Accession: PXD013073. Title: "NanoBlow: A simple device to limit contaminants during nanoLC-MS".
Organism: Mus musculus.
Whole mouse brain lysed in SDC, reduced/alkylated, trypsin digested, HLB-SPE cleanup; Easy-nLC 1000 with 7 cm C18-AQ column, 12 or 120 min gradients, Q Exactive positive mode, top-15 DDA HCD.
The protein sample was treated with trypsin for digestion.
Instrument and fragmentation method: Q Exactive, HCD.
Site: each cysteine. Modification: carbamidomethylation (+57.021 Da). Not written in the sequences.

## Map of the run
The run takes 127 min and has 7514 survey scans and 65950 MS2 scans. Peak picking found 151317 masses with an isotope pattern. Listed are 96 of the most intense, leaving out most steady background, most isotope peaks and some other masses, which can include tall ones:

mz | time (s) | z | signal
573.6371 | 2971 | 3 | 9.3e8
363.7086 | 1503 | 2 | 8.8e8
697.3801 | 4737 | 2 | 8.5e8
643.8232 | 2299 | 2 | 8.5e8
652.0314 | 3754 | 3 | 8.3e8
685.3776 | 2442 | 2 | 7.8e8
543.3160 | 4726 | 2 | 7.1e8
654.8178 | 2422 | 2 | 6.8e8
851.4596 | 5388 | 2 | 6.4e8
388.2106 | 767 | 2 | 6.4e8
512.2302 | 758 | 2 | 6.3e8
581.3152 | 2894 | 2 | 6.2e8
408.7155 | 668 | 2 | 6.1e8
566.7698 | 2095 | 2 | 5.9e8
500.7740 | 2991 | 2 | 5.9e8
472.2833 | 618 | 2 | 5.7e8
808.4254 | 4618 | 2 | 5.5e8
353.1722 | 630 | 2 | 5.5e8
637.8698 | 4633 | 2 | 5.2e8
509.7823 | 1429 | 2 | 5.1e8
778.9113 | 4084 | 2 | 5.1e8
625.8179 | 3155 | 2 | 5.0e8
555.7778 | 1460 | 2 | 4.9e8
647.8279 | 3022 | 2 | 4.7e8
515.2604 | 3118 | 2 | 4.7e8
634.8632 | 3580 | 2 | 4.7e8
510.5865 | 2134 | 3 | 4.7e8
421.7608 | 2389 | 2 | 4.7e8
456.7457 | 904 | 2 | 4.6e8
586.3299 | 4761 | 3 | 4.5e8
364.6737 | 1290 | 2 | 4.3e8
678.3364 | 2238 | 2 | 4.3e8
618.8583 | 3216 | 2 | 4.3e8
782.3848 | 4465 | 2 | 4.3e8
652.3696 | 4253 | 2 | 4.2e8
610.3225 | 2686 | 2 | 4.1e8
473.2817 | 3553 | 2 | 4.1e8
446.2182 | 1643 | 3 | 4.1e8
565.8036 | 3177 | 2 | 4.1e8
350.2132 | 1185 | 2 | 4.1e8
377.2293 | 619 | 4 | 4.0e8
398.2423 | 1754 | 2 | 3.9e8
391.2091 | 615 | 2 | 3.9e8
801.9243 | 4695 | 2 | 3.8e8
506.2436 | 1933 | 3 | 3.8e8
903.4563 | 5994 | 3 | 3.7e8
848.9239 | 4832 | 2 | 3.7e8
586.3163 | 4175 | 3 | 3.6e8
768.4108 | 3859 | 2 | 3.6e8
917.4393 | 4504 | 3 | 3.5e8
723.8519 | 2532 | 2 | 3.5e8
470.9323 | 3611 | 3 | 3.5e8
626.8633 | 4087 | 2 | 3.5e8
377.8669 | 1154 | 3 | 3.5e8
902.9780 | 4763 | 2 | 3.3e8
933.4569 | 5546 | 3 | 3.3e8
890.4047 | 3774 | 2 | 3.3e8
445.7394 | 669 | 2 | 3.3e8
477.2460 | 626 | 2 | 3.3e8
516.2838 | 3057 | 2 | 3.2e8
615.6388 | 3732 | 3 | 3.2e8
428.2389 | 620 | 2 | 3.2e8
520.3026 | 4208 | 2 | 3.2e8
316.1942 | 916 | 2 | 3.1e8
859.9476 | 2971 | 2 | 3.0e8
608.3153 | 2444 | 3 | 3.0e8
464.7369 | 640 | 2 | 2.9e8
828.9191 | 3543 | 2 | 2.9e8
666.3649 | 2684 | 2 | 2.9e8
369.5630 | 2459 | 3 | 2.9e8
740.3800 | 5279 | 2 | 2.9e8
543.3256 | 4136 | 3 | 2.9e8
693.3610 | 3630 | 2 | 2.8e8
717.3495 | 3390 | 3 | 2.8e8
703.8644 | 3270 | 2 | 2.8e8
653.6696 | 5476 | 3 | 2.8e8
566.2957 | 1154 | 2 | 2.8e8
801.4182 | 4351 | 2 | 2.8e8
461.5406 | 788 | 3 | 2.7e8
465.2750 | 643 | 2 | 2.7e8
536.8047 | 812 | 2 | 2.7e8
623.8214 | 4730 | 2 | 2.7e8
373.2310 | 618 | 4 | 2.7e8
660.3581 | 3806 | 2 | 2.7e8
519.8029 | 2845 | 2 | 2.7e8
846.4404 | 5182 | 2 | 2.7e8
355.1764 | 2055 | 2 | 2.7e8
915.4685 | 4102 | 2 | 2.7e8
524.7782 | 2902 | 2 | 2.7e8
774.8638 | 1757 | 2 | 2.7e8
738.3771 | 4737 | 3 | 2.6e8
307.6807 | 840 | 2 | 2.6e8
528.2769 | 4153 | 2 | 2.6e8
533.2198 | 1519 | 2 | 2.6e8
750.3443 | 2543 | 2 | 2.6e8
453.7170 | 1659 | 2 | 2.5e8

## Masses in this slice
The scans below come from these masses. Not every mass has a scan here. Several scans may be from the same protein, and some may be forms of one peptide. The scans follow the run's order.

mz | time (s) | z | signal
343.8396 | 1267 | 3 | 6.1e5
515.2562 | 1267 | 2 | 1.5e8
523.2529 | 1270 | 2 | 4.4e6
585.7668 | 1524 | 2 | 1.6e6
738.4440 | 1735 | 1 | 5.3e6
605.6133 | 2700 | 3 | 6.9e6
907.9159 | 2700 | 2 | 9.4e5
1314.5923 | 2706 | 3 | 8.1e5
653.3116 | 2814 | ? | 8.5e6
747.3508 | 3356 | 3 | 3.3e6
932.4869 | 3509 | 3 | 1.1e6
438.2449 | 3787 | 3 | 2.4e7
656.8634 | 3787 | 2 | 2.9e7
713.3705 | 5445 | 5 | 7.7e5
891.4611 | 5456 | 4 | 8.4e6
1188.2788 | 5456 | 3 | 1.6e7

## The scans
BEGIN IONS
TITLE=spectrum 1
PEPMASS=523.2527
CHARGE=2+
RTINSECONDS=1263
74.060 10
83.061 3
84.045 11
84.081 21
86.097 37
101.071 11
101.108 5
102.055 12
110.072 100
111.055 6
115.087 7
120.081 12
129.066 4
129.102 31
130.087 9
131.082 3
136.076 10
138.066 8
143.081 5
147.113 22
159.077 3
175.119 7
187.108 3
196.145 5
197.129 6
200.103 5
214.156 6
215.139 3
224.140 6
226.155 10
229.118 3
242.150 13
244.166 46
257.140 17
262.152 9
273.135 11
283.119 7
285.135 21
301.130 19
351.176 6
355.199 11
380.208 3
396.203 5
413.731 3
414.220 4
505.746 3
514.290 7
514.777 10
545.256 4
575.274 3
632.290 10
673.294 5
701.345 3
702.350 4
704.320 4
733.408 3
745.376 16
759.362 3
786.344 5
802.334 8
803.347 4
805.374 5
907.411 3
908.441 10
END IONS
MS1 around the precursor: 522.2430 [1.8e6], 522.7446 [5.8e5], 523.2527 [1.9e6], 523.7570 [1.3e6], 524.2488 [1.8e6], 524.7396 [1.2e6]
Best hit: unassigned

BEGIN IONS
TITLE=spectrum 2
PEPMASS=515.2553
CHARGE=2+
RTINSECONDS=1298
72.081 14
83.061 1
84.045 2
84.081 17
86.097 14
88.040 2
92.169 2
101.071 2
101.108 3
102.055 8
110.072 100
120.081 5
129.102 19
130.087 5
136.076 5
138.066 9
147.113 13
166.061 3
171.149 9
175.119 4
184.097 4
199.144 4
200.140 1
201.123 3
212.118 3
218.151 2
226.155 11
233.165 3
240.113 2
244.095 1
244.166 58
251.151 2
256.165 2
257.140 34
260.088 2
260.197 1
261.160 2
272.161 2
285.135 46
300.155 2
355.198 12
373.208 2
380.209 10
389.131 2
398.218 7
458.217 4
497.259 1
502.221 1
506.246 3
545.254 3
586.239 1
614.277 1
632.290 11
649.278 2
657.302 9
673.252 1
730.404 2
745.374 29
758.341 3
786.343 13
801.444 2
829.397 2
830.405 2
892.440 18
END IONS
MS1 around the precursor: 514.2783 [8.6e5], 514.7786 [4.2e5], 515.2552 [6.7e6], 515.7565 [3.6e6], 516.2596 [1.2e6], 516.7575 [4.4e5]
Best hit: HFISGDEPK, confident, 99%
Protein: 2',3'-cyclic-nucleotide 3'-phosphodiesterase (Cnp, P16330)
Identified fragments:
84.045 → immonium E-H2O
84.081 → immonium K-NH3
86.097 → immonium L/I
88.040 → immonium D
101.108 → immonium K
102.055 → immonium E
110.072 → immonium H
120.081 → immonium F
129.102 → y1-H2O
130.087 → y1-NH3
147.113 → y1
201.123 → internal-IS
226.155 → y2-H2O
233.165 → internal-FI-CO
244.166 → y2
257.140 → a2
260.088 → internal-SGD
261.160 → internal-FI
285.135 → b2
355.198 → y3-H2O
373.208 → y3
380.209 → b3-H2O
389.131 → internal-SGDE
398.218 → b3
506.246 → parent-H2O^2
545.254 → y5
614.277 → y6-H2O
632.290 → y6
657.302 → b6
745.374 → y7
786.343 → b7
892.440 → y8

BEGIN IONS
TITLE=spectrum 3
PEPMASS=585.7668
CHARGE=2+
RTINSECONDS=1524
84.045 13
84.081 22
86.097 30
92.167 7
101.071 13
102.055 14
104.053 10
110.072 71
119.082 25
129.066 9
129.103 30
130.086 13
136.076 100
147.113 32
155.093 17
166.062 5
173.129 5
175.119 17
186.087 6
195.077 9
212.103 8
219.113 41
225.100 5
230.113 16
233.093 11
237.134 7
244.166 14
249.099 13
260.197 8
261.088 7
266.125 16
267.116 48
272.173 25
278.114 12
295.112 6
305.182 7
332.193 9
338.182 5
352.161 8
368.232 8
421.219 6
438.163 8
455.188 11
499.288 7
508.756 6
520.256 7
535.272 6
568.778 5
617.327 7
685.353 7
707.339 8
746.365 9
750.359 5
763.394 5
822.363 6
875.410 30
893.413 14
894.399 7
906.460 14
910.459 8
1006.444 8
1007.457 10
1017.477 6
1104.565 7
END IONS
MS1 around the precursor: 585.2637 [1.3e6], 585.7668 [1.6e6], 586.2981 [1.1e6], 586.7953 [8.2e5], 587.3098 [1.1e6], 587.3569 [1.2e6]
Best hit: YNADCELSAK, confident, 99%
Protein: Metaxin (Mtx3, D3YTP3)
Identified fragments:
84.045 → immonium E-H2O
84.081 → immonium K-NH3
86.097 → immonium L/I
102.055 → immonium E
129.103 → y1-H2O
130.086 → y1-NH3
136.076 → immonium Y
147.113 → y1
261.088 → b2-NH3
278.114 → b2
305.182 → y3
707.339 → y6
822.363 → y7
Further peaks fit a co-eluting peptide: TQPVHSPPPQGEPSAPK (3+), giving b2 230.113, y2 244.166, y5 499.288, y7 685.353, y9 910.459, y11 1104.565

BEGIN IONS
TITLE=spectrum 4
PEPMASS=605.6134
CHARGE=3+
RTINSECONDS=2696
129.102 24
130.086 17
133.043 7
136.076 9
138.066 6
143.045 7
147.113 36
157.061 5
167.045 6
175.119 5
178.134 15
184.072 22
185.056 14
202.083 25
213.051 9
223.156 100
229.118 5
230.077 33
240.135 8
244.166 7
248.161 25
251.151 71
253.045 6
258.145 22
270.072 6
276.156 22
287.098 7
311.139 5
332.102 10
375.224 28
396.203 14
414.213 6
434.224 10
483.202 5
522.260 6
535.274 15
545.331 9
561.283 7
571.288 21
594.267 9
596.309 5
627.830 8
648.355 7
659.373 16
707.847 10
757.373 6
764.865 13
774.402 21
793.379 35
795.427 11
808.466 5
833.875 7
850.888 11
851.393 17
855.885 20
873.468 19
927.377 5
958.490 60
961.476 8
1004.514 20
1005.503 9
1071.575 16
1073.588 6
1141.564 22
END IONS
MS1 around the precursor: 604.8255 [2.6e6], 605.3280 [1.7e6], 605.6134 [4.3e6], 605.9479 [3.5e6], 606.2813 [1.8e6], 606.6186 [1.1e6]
Best hit: NDGNCIHMVDNGIVEK, confident, 99%
Protein: Rap1 GTPase-GDP dissociation stimulator 1 (Rap1gds1, E9Q912)
Identified fragments:
129.102 → y1-H2O
130.086 → y1-NH3
133.043 → immonium C(cam)
147.113 → y1
202.083 → a2
213.051 → b2-NH3
229.118 → internal-VE
230.077 → b2
258.145 → y2-H2O
270.072 → b3-NH3
276.156 → y2
287.098 → b3
332.102 → internal-GNC
375.224 → y3
483.202 → internal-HMVD
545.331 → y5
571.288 → y10^2
627.830 → y11^2
659.373 → y6
707.847 → y12^2
757.373 → y7-NH3
764.865 → y13^2
774.402 → y7
793.379 → y14^2
850.888 → y15^2
851.393 → y15^2+i
873.468 → y8
1004.514 → y9
1141.564 → y10
Further peaks fit a co-eluting peptide: HIYFITGETK (2+), giving y2 248.161, b2 251.151, b3 414.213, y4 434.224, y5 535.274, b4 561.283, y6 648.355, y7 795.427, y8 958.490, b8 961.476, y9 1071.575

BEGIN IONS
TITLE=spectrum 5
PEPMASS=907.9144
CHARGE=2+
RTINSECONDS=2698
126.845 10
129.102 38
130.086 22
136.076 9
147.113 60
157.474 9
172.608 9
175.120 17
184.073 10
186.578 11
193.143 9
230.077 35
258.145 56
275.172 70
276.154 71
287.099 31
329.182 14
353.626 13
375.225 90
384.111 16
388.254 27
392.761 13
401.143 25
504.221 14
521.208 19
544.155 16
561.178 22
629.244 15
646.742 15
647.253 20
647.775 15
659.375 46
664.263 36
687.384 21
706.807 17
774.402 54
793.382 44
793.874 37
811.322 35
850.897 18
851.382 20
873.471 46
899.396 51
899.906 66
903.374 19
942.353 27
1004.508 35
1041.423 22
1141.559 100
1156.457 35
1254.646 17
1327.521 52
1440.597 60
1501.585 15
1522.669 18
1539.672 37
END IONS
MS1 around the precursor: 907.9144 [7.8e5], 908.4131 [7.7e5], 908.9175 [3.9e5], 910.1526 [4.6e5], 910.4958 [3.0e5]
The same neutral mass as scan 4, in a different charge state and at about the same time. The peaks in common include scan 4's y3, y6, y7, y8, y9, y10, y14^2 and y15^2.
Best hit: NDGNCIHMVDNGIVEK, confident, 99%
Protein: Rap1 GTPase-GDP dissociation stimulator 1 (Rap1gds1, E9Q912)
Identified fragments:
129.102 → y1-H2O
130.086 → y1-NH3
147.113 → y1
230.077 → b2
258.145 → y2-H2O
276.154 → y2
287.099 → b3
375.225 → y3
384.111 → b4-NH3
401.143 → b4
521.208 → b9^2
544.155 → b5-NH3
561.178 → b5
659.375 → y6
664.263 → b12^2
774.402 → y7
793.382 → y14^2
811.322 → b7
850.897 → y15^2
873.471 → y8
899.396 → parent-NH3^2
899.906 → parent-NH3^2+i
942.353 → b8
1004.508 → y9
1041.423 → b9
1141.559 → y10
1156.457 → b10
1254.646 → y11
1327.521 → b12
1440.597 → b13
1522.669 → b14-NH3
1539.672 → b14

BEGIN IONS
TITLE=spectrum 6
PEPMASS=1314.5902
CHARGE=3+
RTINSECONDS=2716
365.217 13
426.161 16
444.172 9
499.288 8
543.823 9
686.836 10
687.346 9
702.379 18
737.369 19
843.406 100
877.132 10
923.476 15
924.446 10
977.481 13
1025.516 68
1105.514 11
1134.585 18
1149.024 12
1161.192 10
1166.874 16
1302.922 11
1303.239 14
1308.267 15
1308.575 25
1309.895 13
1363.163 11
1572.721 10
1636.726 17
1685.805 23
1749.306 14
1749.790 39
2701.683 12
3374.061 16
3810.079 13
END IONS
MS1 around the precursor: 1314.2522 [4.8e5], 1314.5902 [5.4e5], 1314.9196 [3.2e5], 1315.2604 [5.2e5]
Best hit: QGEEPEGATESTGN(+0.98)QESCPPGIPDTGSASRPDTPGTAQK, possible, 55%; QGEEPEGATESTGNQ(+0.98)ESCPPGIPDTGSASRPDTPGTAQK, unlikely, 25%; other, unlikely, 20%
The fragments leave the site open.
Protein: Protein phosphatase 1 regulatory subunit 1A (Ppp1r1a, Q9ERT9), if the peptide is right
Identified fragments (first sequence):
365.217 → internal-PPGI
426.161 → b4-H2O
444.172 → b4
686.836 → y14^2
702.379 → y7
737.369 → y15^2
843.406 → y17^2
1025.516 → y21^2
1105.514 → y22^2
1149.024 → y23^2
1308.575 → parent-H2O^3
1572.721 → y31^2
1636.726 → y33^2
1685.805 → y17
1749.790 → y35^2

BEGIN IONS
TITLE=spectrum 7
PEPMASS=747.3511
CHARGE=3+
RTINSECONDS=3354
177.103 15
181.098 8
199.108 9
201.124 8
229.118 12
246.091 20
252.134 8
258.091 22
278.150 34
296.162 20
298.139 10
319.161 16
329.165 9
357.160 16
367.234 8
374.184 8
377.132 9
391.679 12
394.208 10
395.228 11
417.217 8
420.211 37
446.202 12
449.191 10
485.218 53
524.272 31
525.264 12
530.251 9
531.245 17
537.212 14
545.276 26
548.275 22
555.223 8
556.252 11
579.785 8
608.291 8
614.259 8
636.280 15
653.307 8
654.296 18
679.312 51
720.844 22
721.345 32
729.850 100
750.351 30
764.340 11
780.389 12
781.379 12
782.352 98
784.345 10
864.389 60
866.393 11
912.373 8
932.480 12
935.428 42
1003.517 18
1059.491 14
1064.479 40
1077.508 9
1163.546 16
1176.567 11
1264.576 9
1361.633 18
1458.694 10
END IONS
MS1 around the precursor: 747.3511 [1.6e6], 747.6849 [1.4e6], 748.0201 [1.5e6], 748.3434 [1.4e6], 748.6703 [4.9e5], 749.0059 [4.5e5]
Best hit: EPAPCVQPPTVEANAMQTGDK, confident, 99%
Protein: Breast carcinoma-amplified sequence 1 homolog (Bcas1, Q80YN3)
Identified fragments:
199.108 → a2
201.124 → internal-TV
229.118 → internal-VE
258.091 → internal-PC
278.150 → internal-PPT-H2O
296.162 → internal-PPT
298.139 → b3
319.161 → y3
357.160 → internal-PCV
395.228 → internal-PPTV
420.211 → y4
485.218 → internal-PCVQ
524.272 → internal-PPTVE
530.251 → y5-H2O
531.245 → y5-NH3
537.212 → b5-H2O
548.275 → y5
555.223 → b5
636.280 → b6-H2O
653.307 → internal-PAPCVQ
654.296 → b6
679.312 → y6
720.844 → y14-H2O^2
721.345 → y14-NH3^2
729.850 → y14^2
750.351 → y7
764.340 → b7-H2O
782.352 → b7
864.389 → y8
935.428 → y9
1059.491 → b10-H2O
1064.479 → y10
1077.508 → b10
1163.546 → y11
1176.567 → b11
1264.576 → y12
1361.633 → y13
1458.694 → y14

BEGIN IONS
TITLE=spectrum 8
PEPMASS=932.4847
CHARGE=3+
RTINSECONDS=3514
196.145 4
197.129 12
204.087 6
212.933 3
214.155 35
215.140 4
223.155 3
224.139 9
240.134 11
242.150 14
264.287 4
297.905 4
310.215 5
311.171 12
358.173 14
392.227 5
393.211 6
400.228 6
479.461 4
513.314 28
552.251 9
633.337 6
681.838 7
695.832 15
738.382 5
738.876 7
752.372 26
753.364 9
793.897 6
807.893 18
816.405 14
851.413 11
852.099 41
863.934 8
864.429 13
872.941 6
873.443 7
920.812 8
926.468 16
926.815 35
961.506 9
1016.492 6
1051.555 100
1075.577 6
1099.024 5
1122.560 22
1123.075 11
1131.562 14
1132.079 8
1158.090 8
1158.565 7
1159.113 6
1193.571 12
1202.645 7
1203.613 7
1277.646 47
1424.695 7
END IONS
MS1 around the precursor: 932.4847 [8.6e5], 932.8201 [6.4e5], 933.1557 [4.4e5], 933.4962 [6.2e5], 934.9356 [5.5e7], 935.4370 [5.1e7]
Best hit: QLPAAAPDKTEVTGDHIPTPQDLPQR, probable, 90%
Protein: cAMP-regulated phosphoprotein 19 (Arpp19, P56212)
Identified fragments:
214.155 → a2
224.139 → b2-H2O
240.134 → internal-PAA
242.150 → b2
311.171 → internal-PAAA
392.227 → b4-H2O
393.211 → b4-NH3
400.228 → y3
513.314 → y4
681.838 → b14-NH3^2
738.382 → y6-H2O
738.876 → b15-H2O^2
807.893 → b16-NH3^2
816.405 → b16^2
852.099 → y24^3
863.934 → b17-H2O^2
864.429 → b17-NH3^2
872.941 → b17^2
873.443 → b17^2+i
926.468 → parent-H2O^3
926.815 → parent-NH3^3
1051.555 → y9
1122.560 → b11
1158.090 → y21^2
1203.613 → b12-H2O
1277.646 → y24^2

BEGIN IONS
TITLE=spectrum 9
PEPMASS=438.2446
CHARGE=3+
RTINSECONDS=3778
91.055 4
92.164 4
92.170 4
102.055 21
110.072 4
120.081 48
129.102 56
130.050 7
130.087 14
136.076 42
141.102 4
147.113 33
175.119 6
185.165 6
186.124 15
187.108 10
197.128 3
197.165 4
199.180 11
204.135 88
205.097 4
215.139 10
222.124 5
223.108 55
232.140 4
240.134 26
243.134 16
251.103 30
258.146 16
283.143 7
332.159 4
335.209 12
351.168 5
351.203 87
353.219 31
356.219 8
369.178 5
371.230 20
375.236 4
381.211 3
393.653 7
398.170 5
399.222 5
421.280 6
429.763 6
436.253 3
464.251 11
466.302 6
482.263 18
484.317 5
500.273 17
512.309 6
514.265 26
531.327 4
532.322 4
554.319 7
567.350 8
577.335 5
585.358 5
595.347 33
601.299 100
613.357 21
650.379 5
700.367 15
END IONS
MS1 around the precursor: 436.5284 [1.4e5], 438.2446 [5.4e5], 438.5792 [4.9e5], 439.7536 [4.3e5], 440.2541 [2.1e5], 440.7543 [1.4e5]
Best hit: EKLELVSYFGK, confident, 99%
Protein: 2',3'-cyclic-nucleotide 3'-phosphodiesterase (Cnp, P16330)
Identified fragments:
102.055 → a1
120.081 → immonium F
129.102 → y1-H2O
130.087 → y1-NH3
136.076 → immonium Y
147.113 → y1
186.124 → y2-H2O
187.108 → y2-NH3
204.135 → y2
205.097 → internal-FG
215.139 → internal-LE-CO
223.108 → internal-SY-CO
240.134 → b2-H2O
243.134 → internal-LE
251.103 → internal-SY
258.146 → b2
351.203 → y3
353.219 → b3-H2O
356.219 → internal-LEL
371.230 → b3
398.170 → internal-SYF
482.263 → b4-H2O
484.317 → internal-KLEL
500.273 → b4
514.265 → y4
585.358 → a5
595.347 → b5-H2O
601.299 → y5
613.357 → b5
700.367 → y6

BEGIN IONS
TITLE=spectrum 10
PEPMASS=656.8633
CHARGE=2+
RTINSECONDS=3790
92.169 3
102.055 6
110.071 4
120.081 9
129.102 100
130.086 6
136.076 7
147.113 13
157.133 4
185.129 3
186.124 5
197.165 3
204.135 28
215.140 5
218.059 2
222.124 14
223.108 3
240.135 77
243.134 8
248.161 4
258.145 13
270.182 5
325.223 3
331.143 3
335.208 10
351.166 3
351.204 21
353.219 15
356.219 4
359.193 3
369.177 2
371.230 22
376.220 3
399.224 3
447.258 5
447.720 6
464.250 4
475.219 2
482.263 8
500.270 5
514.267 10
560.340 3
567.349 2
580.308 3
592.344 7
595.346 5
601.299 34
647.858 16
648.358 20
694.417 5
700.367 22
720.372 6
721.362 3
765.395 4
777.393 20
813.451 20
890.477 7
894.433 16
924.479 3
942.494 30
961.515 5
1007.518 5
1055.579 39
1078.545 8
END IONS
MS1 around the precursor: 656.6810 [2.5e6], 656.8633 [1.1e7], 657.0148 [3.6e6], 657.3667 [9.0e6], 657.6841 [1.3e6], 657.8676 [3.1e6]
Same neutral mass as scan 9, in a different charge state and at about the same time. Shared peaks include that scan's b3, b4, y1, y2, y3, y4, y5 and y6.
Best hit: EKLELVSYFGK, confident, 99%
Protein: 2',3'-cyclic-nucleotide 3'-phosphodiesterase (Cnp, P16330)
Identified fragments:
102.055 → a1
120.081 → immonium F
129.102 → y1-H2O
130.086 → y1-NH3
136.076 → immonium Y
147.113 → y1
186.124 → y2-H2O
204.135 → y2
215.140 → internal-LE-CO
240.135 → b2-H2O
243.134 → internal-LE
258.145 → b2
351.204 → y3
353.219 → b3-H2O
356.219 → internal-LEL
371.230 → b3
482.263 → b4-H2O
500.270 → b4
514.267 → y4
592.344 → y10^2
595.346 → b5-H2O
601.299 → y5
647.858 → parent-H2O^2
648.358 → parent-H2O^2+i
694.417 → b6-H2O
700.367 → y6
813.451 → y7
924.479 → y8-H2O
942.494 → y8
1055.579 → y9

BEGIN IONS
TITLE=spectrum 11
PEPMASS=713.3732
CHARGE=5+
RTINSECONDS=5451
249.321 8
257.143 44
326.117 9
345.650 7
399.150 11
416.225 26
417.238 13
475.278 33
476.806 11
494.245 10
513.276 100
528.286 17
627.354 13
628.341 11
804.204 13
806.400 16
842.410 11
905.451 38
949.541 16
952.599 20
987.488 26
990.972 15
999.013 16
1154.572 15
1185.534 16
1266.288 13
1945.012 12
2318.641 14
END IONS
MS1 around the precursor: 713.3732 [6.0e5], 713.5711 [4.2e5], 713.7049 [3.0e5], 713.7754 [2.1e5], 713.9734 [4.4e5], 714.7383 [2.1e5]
Best hit: TAGAQVVLTDQELQLWPSDLDKPSASEGLPPGSR, possible, 60%; other, possible, 40%
Protein: 2',3'-cyclic-nucleotide 3'-phosphodiesterase (Cnp, P16330), if the peptide is right
Identified fragments:
257.143 → y5^2
416.225 → y4
513.276 → y5
528.286 → b6
627.354 → b7
905.451 → y18^2
1154.572 → y12

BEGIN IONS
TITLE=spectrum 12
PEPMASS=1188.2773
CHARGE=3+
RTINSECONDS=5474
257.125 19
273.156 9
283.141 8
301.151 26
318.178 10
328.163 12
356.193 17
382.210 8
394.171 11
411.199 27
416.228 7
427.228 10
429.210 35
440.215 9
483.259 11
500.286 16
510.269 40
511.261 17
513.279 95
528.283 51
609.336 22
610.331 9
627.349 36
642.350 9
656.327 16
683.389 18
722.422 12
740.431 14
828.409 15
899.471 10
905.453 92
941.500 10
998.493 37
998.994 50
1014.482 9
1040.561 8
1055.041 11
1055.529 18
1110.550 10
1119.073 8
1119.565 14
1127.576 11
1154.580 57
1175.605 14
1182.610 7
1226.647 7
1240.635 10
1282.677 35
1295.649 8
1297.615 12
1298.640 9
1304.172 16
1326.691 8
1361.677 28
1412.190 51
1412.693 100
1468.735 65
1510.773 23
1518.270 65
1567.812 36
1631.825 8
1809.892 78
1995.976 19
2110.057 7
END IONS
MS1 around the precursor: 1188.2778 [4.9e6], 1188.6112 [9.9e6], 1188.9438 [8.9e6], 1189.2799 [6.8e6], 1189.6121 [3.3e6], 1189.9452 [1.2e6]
Best hit: TAGAQVVLTDQELQLWPSDLDKPSASEGLPPGSR, confident, 99%
Protein: 2',3'-cyclic-nucleotide 3'-phosphodiesterase (Cnp, P16330)
Identified fragments:
257.125 → internal-GAQ
273.156 → a4
283.141 → b4-H2O
301.151 → b4
328.163 → internal-AGAQ
356.193 → internal-GAQV
411.199 → b5-H2O
416.228 → y4
429.210 → b5
500.286 → a6
510.269 → b6-H2O
511.261 → b6-NH3
513.279 → y5
528.283 → b6
609.336 → b7-H2O
610.331 → b7-NH3
627.349 → b7
656.327 → internal-PSDLDK
683.389 → y7
722.422 → b8-H2O
740.431 → b8
899.471 → y9
905.453 → y18^2
998.493 → y19^2
998.994 → y19^2+i
1055.041 → y20^2
1110.550 → y21-NH3^2
1119.073 → y21^2
1119.565 → y21^2+i
1154.580 → y12
1175.605 → y22^2
1182.610 → parent-NH3^3
1282.677 → y13
1295.649 → y24-NH3^2
1304.172 → y24^2
1326.691 → b13
1361.677 → y25^2
1412.190 → y26^2
1412.693 → y26^2+i
1468.735 → y27^2
1510.773 → y15
1518.270 → y28^2
1567.812 → b15
1631.825 → y30^2
1809.892 → y18
1995.976 → y19

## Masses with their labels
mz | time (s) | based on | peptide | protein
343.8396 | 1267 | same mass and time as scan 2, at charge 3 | HFISGDEPK | Cnp
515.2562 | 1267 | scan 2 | HFISGDEPK | Cnp
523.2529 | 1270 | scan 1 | not assigned | -
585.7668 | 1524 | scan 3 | YNADCELSAK | Mtx3
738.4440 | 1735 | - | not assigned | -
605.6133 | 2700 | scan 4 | NDGNCIHMVDNGIVEK | Rap1gds1
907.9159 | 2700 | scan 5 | NDGNCIHMVDNGIVEK | Rap1gds1
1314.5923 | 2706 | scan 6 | QGEEPEGATESTGN(+0.98)QESCPPGIPDTGSASRPDTPGTAQK (uncertain) | Ppp1r1a, if the peptide is right
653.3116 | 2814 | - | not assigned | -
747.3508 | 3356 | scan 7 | EPAPCVQPPTVEANAMQTGDK | Bcas1
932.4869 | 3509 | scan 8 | QLPAAAPDKTEVTGDHIPTPQDLPQR | Arpp19
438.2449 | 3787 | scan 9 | EKLELVSYFGK | Cnp
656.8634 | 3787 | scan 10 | EKLELVSYFGK | Cnp
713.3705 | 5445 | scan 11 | TAGAQVVLTDQELQLWPSDLDKPSASEGLPPGSR (uncertain) | Cnp, if the peptide is right
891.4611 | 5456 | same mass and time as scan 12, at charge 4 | TAGAQVVLTDQELQLWPSDLDKPSASEGLPPGSR | Cnp
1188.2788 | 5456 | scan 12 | TAGAQVVLTDQELQLWPSDLDKPSASEGLPPGSR | Cnp

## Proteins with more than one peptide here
- Scans 2, 9, 10 and 12: 3 peptides of 2',3'-cyclic-nucleotide 3'-phosphodiesterase (Cnp, P16330). These scans cover residues 224-243 and 294-327 of its 420 residues. Scan 11 may belong here too.